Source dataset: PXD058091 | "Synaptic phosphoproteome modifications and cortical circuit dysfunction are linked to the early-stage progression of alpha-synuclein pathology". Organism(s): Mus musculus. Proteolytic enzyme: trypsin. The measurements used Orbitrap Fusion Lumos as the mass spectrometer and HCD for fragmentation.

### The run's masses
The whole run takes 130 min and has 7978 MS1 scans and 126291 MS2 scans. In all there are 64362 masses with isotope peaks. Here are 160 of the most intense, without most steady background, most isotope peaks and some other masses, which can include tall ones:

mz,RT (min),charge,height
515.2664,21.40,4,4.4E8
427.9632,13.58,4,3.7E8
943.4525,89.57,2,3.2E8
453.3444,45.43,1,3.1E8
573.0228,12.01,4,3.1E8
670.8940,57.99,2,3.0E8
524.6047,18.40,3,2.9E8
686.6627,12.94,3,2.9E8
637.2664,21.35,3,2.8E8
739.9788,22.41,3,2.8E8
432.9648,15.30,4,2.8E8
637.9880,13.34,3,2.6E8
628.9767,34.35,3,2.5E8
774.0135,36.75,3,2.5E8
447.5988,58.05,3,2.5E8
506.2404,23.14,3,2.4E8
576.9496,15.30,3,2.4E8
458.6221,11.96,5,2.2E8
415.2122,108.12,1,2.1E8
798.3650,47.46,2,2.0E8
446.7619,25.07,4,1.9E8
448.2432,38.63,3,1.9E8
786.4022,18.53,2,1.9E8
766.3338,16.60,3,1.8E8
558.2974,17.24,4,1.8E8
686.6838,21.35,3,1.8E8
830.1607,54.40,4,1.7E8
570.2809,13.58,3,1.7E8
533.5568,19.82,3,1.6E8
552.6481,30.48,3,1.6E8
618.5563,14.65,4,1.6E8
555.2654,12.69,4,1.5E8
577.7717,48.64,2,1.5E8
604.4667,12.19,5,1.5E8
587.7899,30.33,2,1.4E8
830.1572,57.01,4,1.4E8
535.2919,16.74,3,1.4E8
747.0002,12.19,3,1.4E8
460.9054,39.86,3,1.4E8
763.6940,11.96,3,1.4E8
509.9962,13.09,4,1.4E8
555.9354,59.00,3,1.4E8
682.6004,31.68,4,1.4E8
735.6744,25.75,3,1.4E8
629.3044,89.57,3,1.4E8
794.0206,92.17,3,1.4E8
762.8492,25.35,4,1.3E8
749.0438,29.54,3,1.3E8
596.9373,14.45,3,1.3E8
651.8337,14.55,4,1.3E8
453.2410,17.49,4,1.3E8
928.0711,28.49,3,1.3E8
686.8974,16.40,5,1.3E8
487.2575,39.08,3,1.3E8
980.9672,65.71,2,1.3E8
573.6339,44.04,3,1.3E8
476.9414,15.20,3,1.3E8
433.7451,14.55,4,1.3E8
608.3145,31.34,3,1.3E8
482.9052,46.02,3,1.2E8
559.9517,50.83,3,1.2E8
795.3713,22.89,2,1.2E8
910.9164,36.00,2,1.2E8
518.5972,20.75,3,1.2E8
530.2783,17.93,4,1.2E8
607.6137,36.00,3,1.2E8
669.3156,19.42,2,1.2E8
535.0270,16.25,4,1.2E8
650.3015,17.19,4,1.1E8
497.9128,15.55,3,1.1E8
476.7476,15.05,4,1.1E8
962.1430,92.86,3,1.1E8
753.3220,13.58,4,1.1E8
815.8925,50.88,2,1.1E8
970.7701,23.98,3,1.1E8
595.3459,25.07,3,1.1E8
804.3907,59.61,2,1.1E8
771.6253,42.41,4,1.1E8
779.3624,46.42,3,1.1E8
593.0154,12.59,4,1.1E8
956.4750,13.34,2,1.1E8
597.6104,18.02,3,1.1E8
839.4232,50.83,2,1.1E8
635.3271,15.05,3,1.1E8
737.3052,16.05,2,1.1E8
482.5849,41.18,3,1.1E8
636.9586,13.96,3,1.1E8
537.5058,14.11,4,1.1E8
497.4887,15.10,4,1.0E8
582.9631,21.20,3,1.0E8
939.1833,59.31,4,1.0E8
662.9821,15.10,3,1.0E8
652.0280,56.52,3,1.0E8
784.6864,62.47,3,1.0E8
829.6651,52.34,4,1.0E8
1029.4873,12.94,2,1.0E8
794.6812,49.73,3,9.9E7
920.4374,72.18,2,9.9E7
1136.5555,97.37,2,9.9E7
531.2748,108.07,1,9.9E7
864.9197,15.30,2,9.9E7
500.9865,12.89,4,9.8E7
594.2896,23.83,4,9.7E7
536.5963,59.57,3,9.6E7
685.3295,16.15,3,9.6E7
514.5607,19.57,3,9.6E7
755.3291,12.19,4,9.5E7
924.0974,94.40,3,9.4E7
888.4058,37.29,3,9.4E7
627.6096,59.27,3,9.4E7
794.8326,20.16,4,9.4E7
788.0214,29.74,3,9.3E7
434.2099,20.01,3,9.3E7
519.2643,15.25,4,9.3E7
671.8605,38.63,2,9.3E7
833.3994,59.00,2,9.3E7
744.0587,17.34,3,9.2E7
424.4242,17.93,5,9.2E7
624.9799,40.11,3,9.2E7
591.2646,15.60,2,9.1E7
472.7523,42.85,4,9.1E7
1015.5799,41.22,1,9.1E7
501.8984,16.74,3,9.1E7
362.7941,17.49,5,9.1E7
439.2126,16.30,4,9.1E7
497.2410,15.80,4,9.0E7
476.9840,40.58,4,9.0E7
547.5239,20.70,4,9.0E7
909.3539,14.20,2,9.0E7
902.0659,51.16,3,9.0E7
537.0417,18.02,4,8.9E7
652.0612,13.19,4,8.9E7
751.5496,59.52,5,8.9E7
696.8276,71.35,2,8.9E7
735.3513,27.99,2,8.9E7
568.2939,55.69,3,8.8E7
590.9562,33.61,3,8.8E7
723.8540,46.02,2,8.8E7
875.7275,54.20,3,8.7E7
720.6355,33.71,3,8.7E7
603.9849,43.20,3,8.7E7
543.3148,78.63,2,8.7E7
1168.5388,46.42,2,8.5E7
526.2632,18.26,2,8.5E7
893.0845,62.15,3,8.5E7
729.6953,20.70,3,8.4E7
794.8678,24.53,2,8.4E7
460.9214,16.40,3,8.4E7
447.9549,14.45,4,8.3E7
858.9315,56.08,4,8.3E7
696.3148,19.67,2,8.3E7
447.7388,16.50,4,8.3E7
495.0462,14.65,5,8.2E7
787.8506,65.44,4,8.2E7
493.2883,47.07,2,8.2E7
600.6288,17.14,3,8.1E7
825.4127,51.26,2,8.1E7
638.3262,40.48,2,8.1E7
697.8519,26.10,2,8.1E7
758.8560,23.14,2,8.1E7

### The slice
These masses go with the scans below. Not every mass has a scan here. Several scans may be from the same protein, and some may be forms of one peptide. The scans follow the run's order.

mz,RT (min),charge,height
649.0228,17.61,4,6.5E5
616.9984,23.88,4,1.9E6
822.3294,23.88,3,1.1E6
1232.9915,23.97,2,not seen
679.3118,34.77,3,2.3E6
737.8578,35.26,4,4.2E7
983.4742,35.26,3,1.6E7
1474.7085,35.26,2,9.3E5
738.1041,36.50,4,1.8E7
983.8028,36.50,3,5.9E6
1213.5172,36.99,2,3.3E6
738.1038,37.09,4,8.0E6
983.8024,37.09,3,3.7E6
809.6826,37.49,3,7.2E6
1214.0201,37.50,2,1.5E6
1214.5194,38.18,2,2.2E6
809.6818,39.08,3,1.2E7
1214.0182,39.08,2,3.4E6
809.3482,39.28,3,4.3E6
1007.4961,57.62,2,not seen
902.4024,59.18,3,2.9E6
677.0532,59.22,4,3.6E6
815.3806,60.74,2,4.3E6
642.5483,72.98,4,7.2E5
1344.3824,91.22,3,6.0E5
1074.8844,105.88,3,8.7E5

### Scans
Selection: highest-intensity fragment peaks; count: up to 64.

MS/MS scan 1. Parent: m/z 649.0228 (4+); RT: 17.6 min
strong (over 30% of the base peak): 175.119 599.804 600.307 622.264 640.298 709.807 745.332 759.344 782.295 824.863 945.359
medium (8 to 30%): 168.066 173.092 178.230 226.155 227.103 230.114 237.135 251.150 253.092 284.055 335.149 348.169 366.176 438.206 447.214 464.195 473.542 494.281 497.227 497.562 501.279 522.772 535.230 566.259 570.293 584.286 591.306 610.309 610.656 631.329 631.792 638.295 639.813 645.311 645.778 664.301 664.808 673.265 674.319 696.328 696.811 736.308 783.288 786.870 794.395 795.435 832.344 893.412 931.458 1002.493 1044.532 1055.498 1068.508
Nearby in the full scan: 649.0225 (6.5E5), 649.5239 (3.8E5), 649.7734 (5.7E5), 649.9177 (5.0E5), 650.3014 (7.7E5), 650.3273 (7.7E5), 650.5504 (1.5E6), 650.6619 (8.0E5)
Peak labels:
mz,ion
175.119,y1 +R
335.149,y2 +C(cam)
464.195,y3 +E
535.230,y4 +A
622.264,y5 +S
782.295,y6 +C(cam)
945.359,y7 +Y
645.778,b10++
709.807,b11++ +Q
473.542,b11+++
759.344,b12++ +V
824.863,b13++ +M
227.103,b2-NH3
366.176,int. DLH
Proposed peptide: KDLHQNC(cam)PHC(cam)QVMYC(cam)SAEC(cam)R
Match probability: 0.99

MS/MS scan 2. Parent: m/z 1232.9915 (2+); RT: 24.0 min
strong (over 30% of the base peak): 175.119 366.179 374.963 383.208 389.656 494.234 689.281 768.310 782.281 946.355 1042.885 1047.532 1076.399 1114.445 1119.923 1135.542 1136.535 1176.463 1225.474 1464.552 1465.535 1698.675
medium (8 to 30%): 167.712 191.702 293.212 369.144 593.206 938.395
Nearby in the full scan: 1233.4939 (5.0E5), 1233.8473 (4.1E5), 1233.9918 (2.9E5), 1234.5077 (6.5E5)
Peak labels:
mz,ion
175.119,y1 +R
782.281,y6
1076.399,y8 +MY
366.179,b3 +DLH
494.234,b4 +Q
768.310,b6 +NC(cam)
Proposed peptide: DLHQNC(cam)PHC(cam)QVMYC(cam)SAEC(cam)R
Match probability: 0.90

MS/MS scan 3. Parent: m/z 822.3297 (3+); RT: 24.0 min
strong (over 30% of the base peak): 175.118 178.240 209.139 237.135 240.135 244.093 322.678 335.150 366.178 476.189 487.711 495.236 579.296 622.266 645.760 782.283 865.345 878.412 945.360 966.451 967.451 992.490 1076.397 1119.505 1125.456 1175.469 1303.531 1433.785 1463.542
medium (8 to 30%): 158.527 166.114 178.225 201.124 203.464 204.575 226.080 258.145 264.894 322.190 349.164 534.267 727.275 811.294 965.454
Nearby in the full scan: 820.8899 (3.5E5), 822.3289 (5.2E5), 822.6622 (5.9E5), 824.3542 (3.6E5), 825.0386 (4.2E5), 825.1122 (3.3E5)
The same neutral mass as scan 2, in a different charge state and at about the same time. Shared peaks include scan 2's b3, y1, y6 and y8.
Peak labels:
mz,ion
175.118,y1 +R
335.150,y2 +C(cam)
622.266,y5 +SAE
782.283,y6 +C(cam)
945.360,y7 +Y
1076.397,y8 +M
1175.469,y9 +V
1303.531,y10 +Q
1463.542,y11 +C(cam)
366.178,b3 +DLH
865.345,b7
645.760,b10++ +HC(cam)Q
201.124,a2
Proposed peptide: DLHQNC(cam)PHC(cam)QVMYC(cam)SAEC(cam)R
Match probability: 0.99

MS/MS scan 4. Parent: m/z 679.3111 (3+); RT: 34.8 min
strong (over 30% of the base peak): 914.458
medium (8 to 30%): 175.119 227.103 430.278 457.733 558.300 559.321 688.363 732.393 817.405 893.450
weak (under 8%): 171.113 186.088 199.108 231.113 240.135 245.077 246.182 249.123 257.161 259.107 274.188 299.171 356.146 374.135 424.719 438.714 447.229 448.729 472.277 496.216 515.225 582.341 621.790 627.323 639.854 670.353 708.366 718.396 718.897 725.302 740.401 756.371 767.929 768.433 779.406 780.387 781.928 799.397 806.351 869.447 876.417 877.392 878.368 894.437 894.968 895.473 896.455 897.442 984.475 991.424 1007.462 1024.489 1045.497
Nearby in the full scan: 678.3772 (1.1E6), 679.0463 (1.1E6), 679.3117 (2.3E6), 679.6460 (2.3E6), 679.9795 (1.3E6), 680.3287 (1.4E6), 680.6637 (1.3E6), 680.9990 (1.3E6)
Peak labels:
mz,ion
175.119,y1 +R
274.188,y2 +V
430.278,y4 +GV
559.321,y5 +E
688.363,y6 +E
817.405,y7 +E
914.458,y8 +P
457.733,y8++
1045.497,y9 +M
171.113,b2 +LG
299.171,b3 +Q
806.351,b7
991.424,b9 +AN
496.216,b9++
257.161,y2-NH3
670.353,y6-H2O
799.397,y7-H2O
896.455,y8-H2O
448.729,y8-H2O++
708.366,b7-H3PO4
779.406,b8-H3PO4
893.450,b9-H3PO4
447.229,b9-H3PO4++
1024.489,b10-H3PO4
186.088,int. GQ
199.108,int. PE-CO
227.103,int. PE
356.146,int. PEE
Proposed peptide: LGQKS(ph)PDANMPEEEGVVR
Match probability: 0.99

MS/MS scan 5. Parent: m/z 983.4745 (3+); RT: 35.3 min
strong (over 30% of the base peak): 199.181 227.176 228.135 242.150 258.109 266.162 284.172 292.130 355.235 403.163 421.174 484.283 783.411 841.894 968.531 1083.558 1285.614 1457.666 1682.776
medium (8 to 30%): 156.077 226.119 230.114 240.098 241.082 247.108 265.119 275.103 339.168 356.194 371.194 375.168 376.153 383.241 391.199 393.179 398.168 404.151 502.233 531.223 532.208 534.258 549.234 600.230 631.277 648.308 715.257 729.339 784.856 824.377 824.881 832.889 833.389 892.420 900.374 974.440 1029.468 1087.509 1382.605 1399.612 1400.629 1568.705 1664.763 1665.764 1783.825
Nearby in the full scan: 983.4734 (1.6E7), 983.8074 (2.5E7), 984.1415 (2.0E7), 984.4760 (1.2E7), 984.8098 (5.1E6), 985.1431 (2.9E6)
Peak labels:
mz,ion
284.172,y2 +HK
383.241,y3 +V
783.411,y7
968.531,y9 +GK
1083.558,y10 +D
1285.614,y12 +SD
1457.666,y14 +GD
729.339,y14++
1682.776,y16 +PQ
841.894,y16++
1783.825,y17 +T
892.420,y17++
1087.509,y20++ +VQY
227.176,b2 +IL
355.235,b3 +Q
484.283,b4 +E
266.162,y2-H2O
1568.705,y15-NH3
784.856,y15-NH3++
1664.763,y16-H2O
1665.764,y16-NH3
832.889,y16-H2O++
1029.468,y19-NH3++
199.181,a2
226.119,int. PQ
228.135,int. QV
230.114,int. QT
240.098,int. QE-H2O
242.150,int. LQ
247.108,int. YT-H2O
258.109,int. QE
265.119,int. YT
292.130,int. YQ
356.194,int. QVQ
371.194,int. LQE
375.168,int. QYT-H2O
391.199,int. YQV
393.179,int. QYT
398.168,int. PQGD
403.163,int. QEY-H2O
421.174,int. QEY
534.258,int. LQEY
549.234,int. QEYQ
600.230,int. PQGDSD
833.389,y16-H2O++ isotope
Proposed peptide: ILQEYQVQYTPQGDSDDGKGNQTVHK
Match probability: 0.99

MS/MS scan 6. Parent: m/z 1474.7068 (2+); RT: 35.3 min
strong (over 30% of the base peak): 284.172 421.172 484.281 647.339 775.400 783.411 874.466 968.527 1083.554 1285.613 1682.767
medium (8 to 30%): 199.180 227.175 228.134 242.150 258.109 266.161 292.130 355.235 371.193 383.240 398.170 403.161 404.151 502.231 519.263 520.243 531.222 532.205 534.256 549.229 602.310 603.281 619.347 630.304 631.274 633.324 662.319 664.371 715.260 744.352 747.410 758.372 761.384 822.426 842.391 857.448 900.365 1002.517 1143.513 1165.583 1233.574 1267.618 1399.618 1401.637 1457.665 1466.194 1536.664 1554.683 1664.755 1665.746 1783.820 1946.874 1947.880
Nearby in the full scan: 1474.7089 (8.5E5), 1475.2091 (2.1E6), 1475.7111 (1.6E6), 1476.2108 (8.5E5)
Same neutral mass as scan 5, in a different charge state and at about the same time. Recurring here: scan 5's y3, y7, y9, y10, y12, y14, y16 and y17.
Peak labels:
mz,ion
284.172,y2 +HK
383.240,y3 +V
783.411,y7
968.527,y9 +GK
1083.554,y10 +D
1285.613,y12 +SD
1457.665,y14 +GD
1682.767,y16 +PQ
1783.820,y17 +T
1946.874,y18 +Y
227.175,b2 +IL
355.235,b3 +Q
484.281,b4 +E
647.339,b5 +Y
775.400,b6 +Q
874.466,b7 +V
1002.517,b8 +Q
1165.583,b9 +Y
266.161,y2-H2O
1664.755,y16-H2O
1665.746,y16-NH3
758.372,b6-NH3
857.448,b7-NH3
199.180,a2
619.347,a5
1466.194,parent-NH3++
228.134,int. QV
242.150,int. LQ
258.109,int. QE
292.130,int. YQ
371.193,int. LQE
398.170,int. PQGD
403.161,int. QEY-H2O
421.172,int. QEY
520.243,int. EYQV
534.256,int. LQEY
549.229,int. QEYQ
1947.880,y18 isotope
Proposed peptide: ILQEYQVQYTPQGDSDDGKGNQTVHK
Match probability: 0.99

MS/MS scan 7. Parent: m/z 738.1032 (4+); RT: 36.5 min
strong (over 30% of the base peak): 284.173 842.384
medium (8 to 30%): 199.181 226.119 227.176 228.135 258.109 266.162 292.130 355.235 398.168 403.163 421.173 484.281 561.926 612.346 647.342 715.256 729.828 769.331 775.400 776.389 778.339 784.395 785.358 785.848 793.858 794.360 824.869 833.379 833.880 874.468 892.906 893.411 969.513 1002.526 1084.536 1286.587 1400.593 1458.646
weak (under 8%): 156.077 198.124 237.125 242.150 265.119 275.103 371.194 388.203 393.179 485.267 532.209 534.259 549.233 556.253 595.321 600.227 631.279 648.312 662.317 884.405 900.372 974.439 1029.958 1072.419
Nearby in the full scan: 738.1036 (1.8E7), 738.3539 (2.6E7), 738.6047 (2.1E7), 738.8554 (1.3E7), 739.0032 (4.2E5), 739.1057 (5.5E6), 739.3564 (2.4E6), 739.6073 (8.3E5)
Compared with scan 5, this peptide measures about 0.98 Da heavier. Shared peaks include that scan's b2, b3, b4 and y2. Shifted by that mass: that scan's y7 to 784.395, y9 to 969.513, y10 to 1084.536, y12 to 1286.587, y14 to 1458.646.
Peak labels:
mz,ion
284.173,y2 +HK
612.346,y5 +QTV
784.395,y7 +GN(deam)
969.513,y9 +GK
1084.536,y10 +D
1286.587,y12 +SD
1458.646,y14 +GD
729.828,y14++
793.858,y15++ +Q
842.384,y16++ +P
561.926,y16+++
892.906,y17++ +T
974.439,y18++ +Y
227.176,b2 +IL
355.235,b3 +Q
484.281,b4 +E
647.342,b5 +Y
775.400,b6 +Q
874.468,b7 +V
1002.526,b8 +Q
266.162,y2-H2O
595.321,y5-NH3
534.259,y10-NH3++
833.379,y16-H2O++
833.880,y16-NH3++
1029.958,y19-NH3++
199.181,a2
198.124,int. PQ-CO
226.119,int. PQ
228.135,int. QV
237.125,int. YT-CO
242.150,int. LQ
258.109,int. QE
265.119,int. YT
292.130,int. YQ
371.194,int. LQE
393.179,int. QYT
398.168,int. PQGD
403.163,int. QEY-H2O
421.173,int. QEY
549.233,int. QEYQ
600.227,int. PQGDSD
794.360,y15++ isotope
893.411,y17++ isotope
Proposed peptide: ILQEYQVQYTPQGDSDDGKGN(deam)QTVHK
Match probability: 0.95

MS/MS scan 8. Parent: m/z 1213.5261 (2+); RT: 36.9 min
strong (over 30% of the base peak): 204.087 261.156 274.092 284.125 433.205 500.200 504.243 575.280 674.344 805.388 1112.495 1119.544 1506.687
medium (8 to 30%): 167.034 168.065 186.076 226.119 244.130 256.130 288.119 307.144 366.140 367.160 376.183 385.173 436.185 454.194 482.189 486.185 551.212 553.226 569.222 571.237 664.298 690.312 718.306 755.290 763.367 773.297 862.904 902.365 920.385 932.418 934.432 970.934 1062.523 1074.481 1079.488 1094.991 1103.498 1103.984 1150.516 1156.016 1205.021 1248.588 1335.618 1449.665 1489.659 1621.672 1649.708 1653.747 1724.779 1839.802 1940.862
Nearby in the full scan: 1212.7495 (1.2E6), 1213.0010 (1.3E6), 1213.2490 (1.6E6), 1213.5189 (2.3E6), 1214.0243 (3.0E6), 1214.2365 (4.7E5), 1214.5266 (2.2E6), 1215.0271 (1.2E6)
Peak labels:
mz,ion
261.156,y2 +NK
376.183,y3 +D
433.205,y4 +G
504.243,y5 +A
575.280,y6 +A
674.344,y7 +V
805.388,y8 +M
934.432,y9 +E
1062.523,y10 +K
1119.544,y11 +G
1248.588,y12 +E
1335.618,y13 +S
1449.665,y14 +N
1506.687,y15 +G
1653.747,y16 +F
1724.779,y17 +A
862.904,y17++
1839.802,y18 +D
1940.862,y19 +T
970.934,y19++
1112.495,y22++ +PGE
1156.016,y23++ +S
486.185,b5
773.297,b8 +TDA
1621.672,b16
244.130,y2-NH3
1489.659,y15-NH3
1103.498,y22-H2O++
1103.984,y22-NH3++
569.222,b6-H2O
755.290,b8-H2O
902.365,b9-H2O
1205.021,parent-NH3++
284.125,int. PGE
288.119,int. GET
385.173,int. PGET
500.200,int. PGETD
571.237,int. PGETDA
Proposed peptide: DSPGETDAFGNSEGKEMVAAGDNK
Match probability: 0.99

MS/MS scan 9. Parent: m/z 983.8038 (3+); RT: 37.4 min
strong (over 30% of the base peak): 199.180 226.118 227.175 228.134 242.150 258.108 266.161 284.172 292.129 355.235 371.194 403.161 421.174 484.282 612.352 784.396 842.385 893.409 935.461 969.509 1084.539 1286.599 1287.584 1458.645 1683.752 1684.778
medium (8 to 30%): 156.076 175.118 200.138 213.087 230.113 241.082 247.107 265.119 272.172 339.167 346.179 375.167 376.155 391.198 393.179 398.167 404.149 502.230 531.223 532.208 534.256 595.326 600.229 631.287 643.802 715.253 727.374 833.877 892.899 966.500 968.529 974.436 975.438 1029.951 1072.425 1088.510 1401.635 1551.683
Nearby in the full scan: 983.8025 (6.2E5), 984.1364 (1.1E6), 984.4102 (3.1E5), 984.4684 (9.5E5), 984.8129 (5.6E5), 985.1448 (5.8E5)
Same neutral mass as scan 7, in a different charge state. The peaks in common include that scan's y7, y9, y10, y12, y14, y16++, y17++ and y18++.
Peak labels:
mz,ion
284.172,y2 +HK
612.352,y5 +QTV
727.374,y6 +N(deam)
784.396,y7 +G
969.509,y9 +GK
1084.539,y10 +D
1286.599,y12 +SD
643.802,y12++
1401.635,y13 +D
1458.645,y14 +G
1683.752,y16 +PQ
842.385,y16++
892.899,y17++ +T
974.436,y18++ +Y
227.175,b2 +IL
355.235,b3 +Q
484.282,b4 +E
266.161,y2-H2O
595.326,y5-NH3
534.256,y10-NH3++
833.877,y16-NH3++
1029.951,y19-NH3++
199.180,a2
200.138,int. QV-CO
226.118,int. PQ
228.134,int. QV
230.113,int. QT
242.150,int. LQ
247.107,int. YT-H2O
258.108,int. QE
265.119,int. YT
292.129,int. YQ
371.194,int. LQE
375.167,int. QYT-H2O
391.198,int. YQV
393.179,int. QYT
398.167,int. PQGD
403.161,int. QEY-H2O
421.174,int. QEY
600.229,int. PQGDSD
Proposed peptide: ILQEYQVQYTPQGDSDDGKGN(deam)QTVHK
Match probability: 0.90

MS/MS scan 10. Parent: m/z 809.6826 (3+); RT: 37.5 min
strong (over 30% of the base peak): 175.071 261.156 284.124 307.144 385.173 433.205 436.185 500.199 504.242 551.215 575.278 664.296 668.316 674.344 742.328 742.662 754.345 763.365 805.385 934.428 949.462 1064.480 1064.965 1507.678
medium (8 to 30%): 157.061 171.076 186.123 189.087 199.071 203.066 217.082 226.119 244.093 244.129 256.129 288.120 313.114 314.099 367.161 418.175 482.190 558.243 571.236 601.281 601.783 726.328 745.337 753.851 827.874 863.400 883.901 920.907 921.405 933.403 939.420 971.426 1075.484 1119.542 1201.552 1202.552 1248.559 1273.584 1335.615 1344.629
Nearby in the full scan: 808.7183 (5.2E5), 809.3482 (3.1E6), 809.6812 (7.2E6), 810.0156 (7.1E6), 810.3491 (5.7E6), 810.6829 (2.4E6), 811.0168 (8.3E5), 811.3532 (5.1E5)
Against scan 8, the neutral mass is about 0.99 Da heavier. Recurring here: scan 8's y4, y5, y6, y7, y8, y9, y11 and y13. Shifted by that mass, divided by the ion's charge: scan 8's y15 to 1507.678, y17++ to 863.400, y19++ to 971.426.
Peak labels:
mz,ion
261.156,y2 +NK
433.205,y4 +GD
504.242,y5 +A
575.278,y6 +A
674.344,y7 +V
805.385,y8 +M
934.428,y9 +E
1119.542,y11 +GK
1335.615,y13 +SE
668.316,y13++
1507.678,y15 +GN(deam)
754.345,y15++
827.874,y16++ +F
863.400,y17++ +A
920.907,y18++ +D
971.426,y19++ +T
1064.480,y21++ +GE
742.328,y22+++ +P
203.066,b2 +DS
244.129,y2-NH3
558.243,y6-NH3
745.337,y15-H2O++
175.071,a2
186.123,int. GK
189.087,int. TD-CO
199.071,int. TD-H2O
217.082,int. TD
244.093,int. AGD
284.124,int. PGE
288.120,int. GET
385.173,int. PGET
500.199,int. PGETD
571.236,int. PGETDA
742.662,y22+++ isotope
921.405,y18++ isotope
Proposed peptide: DSPGETDAFGN(deam)SEGKEMVAAGDNK
Match probability: 0.98

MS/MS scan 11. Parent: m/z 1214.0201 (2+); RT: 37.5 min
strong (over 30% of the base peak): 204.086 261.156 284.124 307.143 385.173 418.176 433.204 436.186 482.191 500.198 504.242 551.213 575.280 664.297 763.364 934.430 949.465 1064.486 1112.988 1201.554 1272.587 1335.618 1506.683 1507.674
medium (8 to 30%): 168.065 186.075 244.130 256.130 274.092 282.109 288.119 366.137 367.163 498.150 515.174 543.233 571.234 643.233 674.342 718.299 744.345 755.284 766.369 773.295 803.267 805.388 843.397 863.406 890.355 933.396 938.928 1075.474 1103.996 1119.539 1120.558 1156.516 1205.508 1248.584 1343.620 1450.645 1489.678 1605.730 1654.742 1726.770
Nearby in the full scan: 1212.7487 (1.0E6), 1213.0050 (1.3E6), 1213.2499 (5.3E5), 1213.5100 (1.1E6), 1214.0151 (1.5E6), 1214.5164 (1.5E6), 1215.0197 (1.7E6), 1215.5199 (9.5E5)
Same neutral mass as scan 10, in a different charge state and at about the same time. Recurring here: scan 10's y5, y6, y7, y8, y9, y11, y13 and y15.
Peak labels:
mz,ion
261.156,y2 +NK
433.204,y4 +GD
504.242,y5 +A
575.280,y6 +A
674.342,y7 +V
805.388,y8 +M
934.430,y9 +E
1119.539,y11 +GK
1248.584,y12 +E
1335.618,y13 +S
1450.645,y14 +N(deam)
1507.674,y15 +G
1654.742,y16 +F
1112.988,y22++
1156.516,y23++ +S
773.295,b8
244.130,y2-NH3
1489.678,y15-H2O
1103.996,y22-H2O++
282.109,b3-H2O
755.284,b8-H2O
1205.508,parent-NH3++
284.124,int. PGE
288.119,int. GET
385.173,int. PGET
500.198,int. PGETD
571.234,int. PGETDA
Proposed peptide: DSPGETDAFGN(deam)SEGKEMVAAGDNK
Match probability: 0.98

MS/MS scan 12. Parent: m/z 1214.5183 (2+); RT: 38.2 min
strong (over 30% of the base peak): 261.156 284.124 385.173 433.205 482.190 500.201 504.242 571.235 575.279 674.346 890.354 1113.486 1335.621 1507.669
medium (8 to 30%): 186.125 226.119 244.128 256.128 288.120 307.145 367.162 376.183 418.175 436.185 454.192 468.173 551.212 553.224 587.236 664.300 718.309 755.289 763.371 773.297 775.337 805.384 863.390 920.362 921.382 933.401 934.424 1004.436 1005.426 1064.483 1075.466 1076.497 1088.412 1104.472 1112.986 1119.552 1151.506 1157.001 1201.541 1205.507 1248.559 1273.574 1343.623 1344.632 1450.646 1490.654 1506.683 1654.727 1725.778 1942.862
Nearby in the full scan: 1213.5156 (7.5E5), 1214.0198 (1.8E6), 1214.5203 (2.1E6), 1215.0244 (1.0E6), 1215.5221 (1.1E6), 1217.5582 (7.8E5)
Peak labels:
mz,ion
261.156,y2 +NK
376.183,y3 +D
433.205,y4 +G
504.242,y5 +A
575.279,y6 +A
674.346,y7 +V
805.384,y8 +M
934.424,y9 +E
1119.552,y11 +GK
1335.621,y13 +SE
1450.646,y14 +N(deam)
1507.669,y15 +G
1654.727,y16 +F
1725.778,y17 +A
863.390,y17++
1112.986,y22++
587.236,b6
773.297,b8 +DA
920.362,b9 +F
244.128,y2-NH3
1490.654,y15-NH3
1104.472,y22-NH3++
468.173,b5-H2O
755.289,b8-H2O
1205.507,parent-NH3++
186.125,int. GK
284.124,int. PGE
288.120,int. GET
385.173,int. PGET
500.201,int. PGETD
571.235,int. PGETDA
1113.486,y22++ isotope
Proposed peptide: DSPGETDAFGN(deam)SEGKEMVAAGDNK with an M+1 precursor
Match probability: 0.90

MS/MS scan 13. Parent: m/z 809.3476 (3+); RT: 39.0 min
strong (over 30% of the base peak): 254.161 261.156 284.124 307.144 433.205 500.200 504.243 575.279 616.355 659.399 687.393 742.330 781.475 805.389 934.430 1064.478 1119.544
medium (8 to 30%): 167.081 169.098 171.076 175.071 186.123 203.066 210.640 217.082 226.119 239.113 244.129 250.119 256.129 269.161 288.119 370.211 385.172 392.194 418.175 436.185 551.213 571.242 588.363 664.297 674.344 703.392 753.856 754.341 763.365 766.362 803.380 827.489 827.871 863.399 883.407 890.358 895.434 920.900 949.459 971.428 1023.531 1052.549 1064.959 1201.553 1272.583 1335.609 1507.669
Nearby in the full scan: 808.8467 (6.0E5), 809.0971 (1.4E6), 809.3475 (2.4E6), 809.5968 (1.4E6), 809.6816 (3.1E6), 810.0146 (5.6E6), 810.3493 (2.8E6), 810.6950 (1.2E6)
The same neutral mass as scan 8, in a different charge state, but 2 min later. The peaks in common include scan 8's y4, y5, y6, y7, y8, y9, y11 and y13.
Peak labels:
mz,ion
261.156,y2 +NK
433.205,y4 +GD
504.243,y5 +A
575.279,y6 +A
674.344,y7 +V
805.389,y8 +M
934.430,y9 +E
1119.544,y11 +GK
1335.609,y13 +SE
753.856,y15++ +GN
203.066,b2 +DS
244.129,y2-NH3
175.071,a2
284.124,int. PGE
288.119,int. GET
385.172,int. PGET
500.200,int. PGETD
Proposed peptide: DSPGETDAFGNSEGKEMVAAGDNK
Match probability: 0.90

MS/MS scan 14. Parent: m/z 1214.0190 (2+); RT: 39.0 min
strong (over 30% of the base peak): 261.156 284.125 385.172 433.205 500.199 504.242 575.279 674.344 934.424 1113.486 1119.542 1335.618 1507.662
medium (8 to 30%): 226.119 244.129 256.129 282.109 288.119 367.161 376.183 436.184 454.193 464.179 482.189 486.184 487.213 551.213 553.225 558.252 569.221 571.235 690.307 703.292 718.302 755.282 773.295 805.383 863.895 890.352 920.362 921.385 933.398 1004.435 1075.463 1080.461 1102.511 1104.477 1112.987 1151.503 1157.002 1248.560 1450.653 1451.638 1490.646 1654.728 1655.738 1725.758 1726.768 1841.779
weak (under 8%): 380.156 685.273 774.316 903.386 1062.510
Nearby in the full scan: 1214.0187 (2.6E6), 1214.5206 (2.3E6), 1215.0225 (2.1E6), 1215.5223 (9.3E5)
Same precursor as scan 11, but 2 min later. The peaks in common include that scan's y8, y9, y11, y13, y14, y15, y16 and y22++.
Peak labels:
mz,ion
261.156,y2 +NK
376.183,y3 +D
433.205,y4 +G
504.242,y5 +A
575.279,y6 +A
674.344,y7 +V
805.383,y8 +M
934.424,y9 +E
1062.510,y10 +K
1119.542,y11 +G
1335.618,y13 +SE
1450.653,y14 +N(deam)
1507.662,y15 +G
1654.728,y16 +F
1725.758,y17 +A
1112.987,y22++
486.184,b5
773.295,b8 +TDA
920.362,b9 +F
244.129,y2-NH3
487.213,y5-NH3
558.252,y6-NH3
1102.511,y11-NH3
1490.646,y15-NH3
1104.477,y22-NH3++
282.109,b3-H2O
569.221,b6-H2O
755.282,b8-H2O
284.125,int. PGE
288.119,int. GET
385.172,int. PGET
500.199,int. PGETD
571.235,int. PGETDA
1113.486,y22++ isotope
1655.738,y16 isotope
1726.768,y17 isotope
Proposed peptide: DSPGETDAFGN(deam)SEGKEMVAAGDNK
Match probability: 0.98

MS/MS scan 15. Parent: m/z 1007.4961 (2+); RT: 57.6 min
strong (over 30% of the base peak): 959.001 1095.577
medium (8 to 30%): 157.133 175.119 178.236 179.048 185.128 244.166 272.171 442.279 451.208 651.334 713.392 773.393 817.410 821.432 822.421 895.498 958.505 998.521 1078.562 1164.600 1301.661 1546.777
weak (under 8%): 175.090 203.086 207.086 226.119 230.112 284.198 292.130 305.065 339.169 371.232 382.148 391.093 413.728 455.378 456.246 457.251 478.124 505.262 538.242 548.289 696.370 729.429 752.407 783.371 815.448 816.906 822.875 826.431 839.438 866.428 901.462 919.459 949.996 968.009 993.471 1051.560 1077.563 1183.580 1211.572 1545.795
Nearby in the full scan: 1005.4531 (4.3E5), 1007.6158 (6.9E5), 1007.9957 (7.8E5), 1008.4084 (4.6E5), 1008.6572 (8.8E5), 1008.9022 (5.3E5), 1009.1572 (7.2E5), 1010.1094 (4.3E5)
Peak labels:
mz,ion
175.119,y1 +R
442.279,y4 +PGI
713.392,y7 +PSS
901.462,y9 +ST
998.521,y10 +P
1095.577,y11 +P
548.289,y11++
185.128,b2 +AI
284.198,b3 +V
371.232,b4 +S
752.407,b7 +PFH
696.370,y7-NH3
1077.563,y11-H2O
1078.562,y11-NH3
1164.600,y12-H3PO4
1301.661,y13-H3PO4
651.334,y13-H3PO4++
1545.795,y15-H3PO4
773.393,y15-H3PO4++
816.906,y16-H3PO4++
866.428,y17-H3PO4++
821.432,b8-H3PO4
157.133,a2
958.505,parent-H3PO4++
305.065,int. HS(ph)
959.001,parent-H3PO4++ isotope
Proposed peptide: AIVSPFHS(ph)PPSTPSSPGIR
Match probability: 0.99

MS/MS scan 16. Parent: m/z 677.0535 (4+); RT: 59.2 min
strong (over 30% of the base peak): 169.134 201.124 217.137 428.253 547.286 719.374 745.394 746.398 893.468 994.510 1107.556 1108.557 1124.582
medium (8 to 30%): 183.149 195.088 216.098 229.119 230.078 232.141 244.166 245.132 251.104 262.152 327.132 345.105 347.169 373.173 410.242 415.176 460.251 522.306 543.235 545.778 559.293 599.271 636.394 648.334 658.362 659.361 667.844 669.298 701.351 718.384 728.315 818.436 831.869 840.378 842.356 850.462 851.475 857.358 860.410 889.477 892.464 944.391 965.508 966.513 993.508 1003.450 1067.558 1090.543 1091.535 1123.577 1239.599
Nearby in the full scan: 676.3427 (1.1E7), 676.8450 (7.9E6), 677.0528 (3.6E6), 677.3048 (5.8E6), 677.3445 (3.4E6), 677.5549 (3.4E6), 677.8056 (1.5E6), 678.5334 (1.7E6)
Peak labels:
mz,ion
232.141,y2 +GR
347.169,y3 +D
460.251,y4 +L
547.286,y5 +S
648.334,y6 +T
719.374,y7 +A
818.436,y8 +V
889.477,y9 +A
860.410,y16++
373.173,b3 +KDE
599.271,b5 +PE
728.315,b6 +E
857.358,b7 +E
944.391,b16++
428.253,int. DLKA
Proposed peptide: KDEPEEEEDDEDDLKAVATSLDGR
Match probability: 0.99
Probable second peptide in the scan: DLGTDSQIFISR (2+), giving b2 229.119, y2 262.152, y4 522.306, y8 965.508, b10 1090.543, y10 1123.577

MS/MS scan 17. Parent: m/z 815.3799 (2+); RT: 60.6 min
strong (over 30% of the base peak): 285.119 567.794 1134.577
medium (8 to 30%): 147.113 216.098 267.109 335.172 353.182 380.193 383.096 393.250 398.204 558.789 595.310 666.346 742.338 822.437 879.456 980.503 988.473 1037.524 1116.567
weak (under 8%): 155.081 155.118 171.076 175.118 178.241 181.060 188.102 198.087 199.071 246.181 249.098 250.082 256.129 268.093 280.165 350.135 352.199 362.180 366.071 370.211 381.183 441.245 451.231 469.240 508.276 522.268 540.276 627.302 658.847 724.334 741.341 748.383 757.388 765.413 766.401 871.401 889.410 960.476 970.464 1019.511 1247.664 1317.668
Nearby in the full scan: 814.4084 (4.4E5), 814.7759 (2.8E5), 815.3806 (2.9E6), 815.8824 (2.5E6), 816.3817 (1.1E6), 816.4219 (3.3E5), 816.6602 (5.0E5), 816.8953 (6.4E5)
Peak labels:
mz,ion
147.113,y1 +K
246.181,y2 +V
393.250,y3 +F
508.276,y4 +D
595.310,y5 +S
666.346,y6 +A
765.413,y7 +V
822.437,y8 +G
879.456,y9 +G
980.503,y10 +T
1037.524,y11 +G
1134.577,y12 +P
567.794,y12++
1247.664,y13 +L
216.098,b2 +QS
383.096,b3 +S(ph)
748.383,y7-NH3
1019.511,y11-H2O
1116.567,y12-H2O
558.789,y12-H2O++
658.847,y14-H3PO4++
742.338,y15-H2O++
198.087,b2-H2O
199.071,b2-NH3
285.119,b3-H3PO4
366.071,b3-NH3
398.204,b4-H3PO4
188.102,a2
155.081,int. PG
256.129,int. PGT
350.135,int. SDF
469.240,int. PGTGGV
Proposed peptide: QSS(ph)LPGTGGVASDFVK
Match probability: 0.98

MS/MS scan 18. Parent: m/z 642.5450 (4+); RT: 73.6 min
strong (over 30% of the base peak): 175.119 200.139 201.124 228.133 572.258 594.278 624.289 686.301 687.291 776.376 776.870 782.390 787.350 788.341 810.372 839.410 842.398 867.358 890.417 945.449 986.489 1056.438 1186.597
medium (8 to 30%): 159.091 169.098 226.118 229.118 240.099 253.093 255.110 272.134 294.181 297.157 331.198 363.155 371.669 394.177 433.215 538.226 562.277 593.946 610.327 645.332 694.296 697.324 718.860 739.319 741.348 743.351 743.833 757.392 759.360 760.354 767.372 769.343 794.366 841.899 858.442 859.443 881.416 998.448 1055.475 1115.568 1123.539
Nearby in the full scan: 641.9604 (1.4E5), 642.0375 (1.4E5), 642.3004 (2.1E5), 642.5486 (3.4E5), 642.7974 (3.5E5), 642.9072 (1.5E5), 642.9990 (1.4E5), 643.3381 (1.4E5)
Peak labels:
mz,ion
294.181,y2 +FK
645.332,y5 +HDV
782.390,y6 +H
839.410,y7 +G
986.489,y8 +F
1123.539,y9 +H
562.277,y9++
718.860,y12++ +EAL
776.376,y13++ +D
841.899,y14++ +M
890.417,y15++ +P
593.946,y15+++
272.134,b2 +DR
572.258,b4 +WN
686.301,b5 +N
787.350,b6 +T
394.177,b6++
767.372,y13-H2O++
881.416,y15-H2O++
255.110,b2-NH3
769.343,b6-H2O
867.358,b7-NH3
253.093,int. HD
159.091,imm(W)
594.278,y15+++ isotope
842.398,y14++ isotope
Proposed peptide: DRWNNTPMDEALHFGHHDVFK with an M+1 precursor
Match probability: 0.85

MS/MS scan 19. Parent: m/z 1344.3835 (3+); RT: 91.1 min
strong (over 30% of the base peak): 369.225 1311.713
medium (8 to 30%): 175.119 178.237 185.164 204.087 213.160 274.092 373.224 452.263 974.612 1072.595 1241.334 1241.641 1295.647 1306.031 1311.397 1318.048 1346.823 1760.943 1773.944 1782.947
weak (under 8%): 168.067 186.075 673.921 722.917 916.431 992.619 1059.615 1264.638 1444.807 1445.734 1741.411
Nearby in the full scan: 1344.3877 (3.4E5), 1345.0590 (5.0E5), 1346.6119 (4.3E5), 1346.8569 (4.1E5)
Peak labels:
mz,ion
175.119,y1 +R
369.225,y3 +PP
1072.595,y9
1444.807,y12 +PFK
1760.943,y15 +QST
213.160,b2 +IV
452.263,y4-H3PO4
974.612,y9-H3PO4
1346.823,y12-H3PO4
673.921,y12-H3PO4++
185.164,a2
373.224,int. PFK
Proposed peptide: IVVTGNNEDISFSRPADLDLIQSTPFKPLALKT(ph)PPR with an M+1 precursor
Match probability: 0.50

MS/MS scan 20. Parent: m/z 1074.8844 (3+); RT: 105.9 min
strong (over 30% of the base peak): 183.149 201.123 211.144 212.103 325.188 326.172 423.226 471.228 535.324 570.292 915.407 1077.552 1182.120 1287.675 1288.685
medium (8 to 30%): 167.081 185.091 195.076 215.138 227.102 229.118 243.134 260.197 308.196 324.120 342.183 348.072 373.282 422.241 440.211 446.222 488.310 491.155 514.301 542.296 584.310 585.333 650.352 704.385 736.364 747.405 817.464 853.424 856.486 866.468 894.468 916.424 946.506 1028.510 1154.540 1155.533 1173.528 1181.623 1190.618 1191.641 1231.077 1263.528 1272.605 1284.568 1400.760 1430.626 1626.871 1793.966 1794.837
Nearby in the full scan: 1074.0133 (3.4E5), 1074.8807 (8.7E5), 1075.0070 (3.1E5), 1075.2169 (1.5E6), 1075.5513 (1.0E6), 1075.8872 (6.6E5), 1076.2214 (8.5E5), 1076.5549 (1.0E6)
Peak labels:
mz,ion
260.197,y2 +LK
373.282,y3 +I
488.310,y4 +D
704.385,y6 +SE
817.464,y7 +L
946.506,y8 +E
1077.552,y9 +M
1190.618,y10 +L
1287.675,y11 +P
1400.760,y12 +L
1626.871,y14 +PE
229.118,b2 +DI
326.172,b3 +P
650.352,b6 +IPN
1181.623,y21-H3PO4++
201.123,a2
308.196,int. PIP
325.188,int. IPN
342.183,int. PLM
422.241,int. PIPN
423.226,int. PPLD
471.228,int. PLME
491.155,int. PS(ph)PE
535.324,int. PIPNL
570.292,int. PPLDF
584.310,int. PLMEL
1288.685,y11 isotope
Proposed peptide: DIPIPNLPPLDFPS(ph)PELPLMELSEDILK
Match probability: 0.98

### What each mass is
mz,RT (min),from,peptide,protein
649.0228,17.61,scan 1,KDLHQNC(cam)PHC(cam)QVMYC(cam)SAEC(cam)R,Smyd5
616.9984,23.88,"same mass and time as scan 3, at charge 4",DLHQNC(cam)PHC(cam)QVMYC(cam)SAEC(cam)R,Smyd5
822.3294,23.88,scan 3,DLHQNC(cam)PHC(cam)QVMYC(cam)SAEC(cam)R,Smyd5
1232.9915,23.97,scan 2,DLHQNC(cam)PHC(cam)QVMYC(cam)SAEC(cam)R,Smyd5
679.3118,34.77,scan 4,LGQKS(ph)PDANMPEEEGVVR,Rcsd1
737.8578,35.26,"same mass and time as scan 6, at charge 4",ILQEYQVQYTPQGDSDDGKGNQTVHK,Gls
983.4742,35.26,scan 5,ILQEYQVQYTPQGDSDDGKGNQTVHK,Gls
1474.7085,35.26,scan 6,ILQEYQVQYTPQGDSDDGKGNQTVHK,Gls
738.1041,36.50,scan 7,ILQEYQVQYTPQGDSDDGKGN(deam)QTVHK,Gls
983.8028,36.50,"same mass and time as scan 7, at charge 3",ILQEYQVQYTPQGDSDDGKGN(deam)QTVHK,Gls
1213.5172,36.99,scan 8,DSPGETDAFGNSEGKEMVAAGDNK,Gls
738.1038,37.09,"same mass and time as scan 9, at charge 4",ILQEYQVQYTPQGDSDDGKGN(deam)QTVHK,Gls
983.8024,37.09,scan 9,ILQEYQVQYTPQGDSDDGKGN(deam)QTVHK,Gls
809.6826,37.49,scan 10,DSPGETDAFGN(deam)SEGKEMVAAGDNK,Gls
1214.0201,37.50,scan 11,DSPGETDAFGN(deam)SEGKEMVAAGDNK,Gls
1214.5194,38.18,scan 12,DSPGETDAFGN(deam)SEGKEMVAAGDNK with an M+1 precursor,Gls
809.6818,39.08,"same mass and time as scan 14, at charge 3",DSPGETDAFGN(deam)SEGKEMVAAGDNK,Gls
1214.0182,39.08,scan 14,DSPGETDAFGN(deam)SEGKEMVAAGDNK,Gls
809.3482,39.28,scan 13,DSPGETDAFGNSEGKEMVAAGDNK,Gls
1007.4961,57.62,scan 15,AIVSPFHS(ph)PPSTPSSPGIR,Rcsd1
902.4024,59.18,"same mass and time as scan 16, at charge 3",KDEPEEEEDDEDDLKAVATSLDGR,Wnk2
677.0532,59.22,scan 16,KDEPEEEEDDEDDLKAVATSLDGR,Wnk2
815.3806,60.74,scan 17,QSS(ph)LPGTGGVASDFVK,Wnk2
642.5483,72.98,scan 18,DRWNNTPMDEALHFGHHDVFK with an M+1 precursor,Gls
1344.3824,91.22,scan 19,IVVTGNNEDISFSRPADLDLIQSTPFKPLALKT(ph)PPR with an M+1 precursor (only a guess),"Mff, if the peptide is right"
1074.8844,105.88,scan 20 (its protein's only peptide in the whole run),DIPIPNLPPLDFPS(ph)PELPLMELSEDILK,Nrbf2 (rests on one peptide)

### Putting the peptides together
- Scans 1, 2 and 3: 2 peptides of Protein-lysine N-trimethyltransferase SMYD5 (Smyd5, Q3TYX3). These scans cover residues 105-124 of its 416 residues.
- Scans 4 and 15: 2 peptides of CapZ-interacting protein (Rcsd1, Q3UZA1). These scans cover residues 113-131 and 329-346 of its 412 residues.
- Scans 5, 6, 7, 8, 9, 10, 11, 12, 13, 14 and 18: 3 peptides of Glutaminase kidney isoform, mitochondrial (Gls, D3Z7P3). These scans cover residues 112-135 and 622-668 of its 674 residues.
- Scans 16 and 17: 2 peptides of Serine/threonine-protein kinase WNK2 (Wnk2, Q3UH66). These scans cover residues 170-193 and 1768-1783 of its 2149 residues.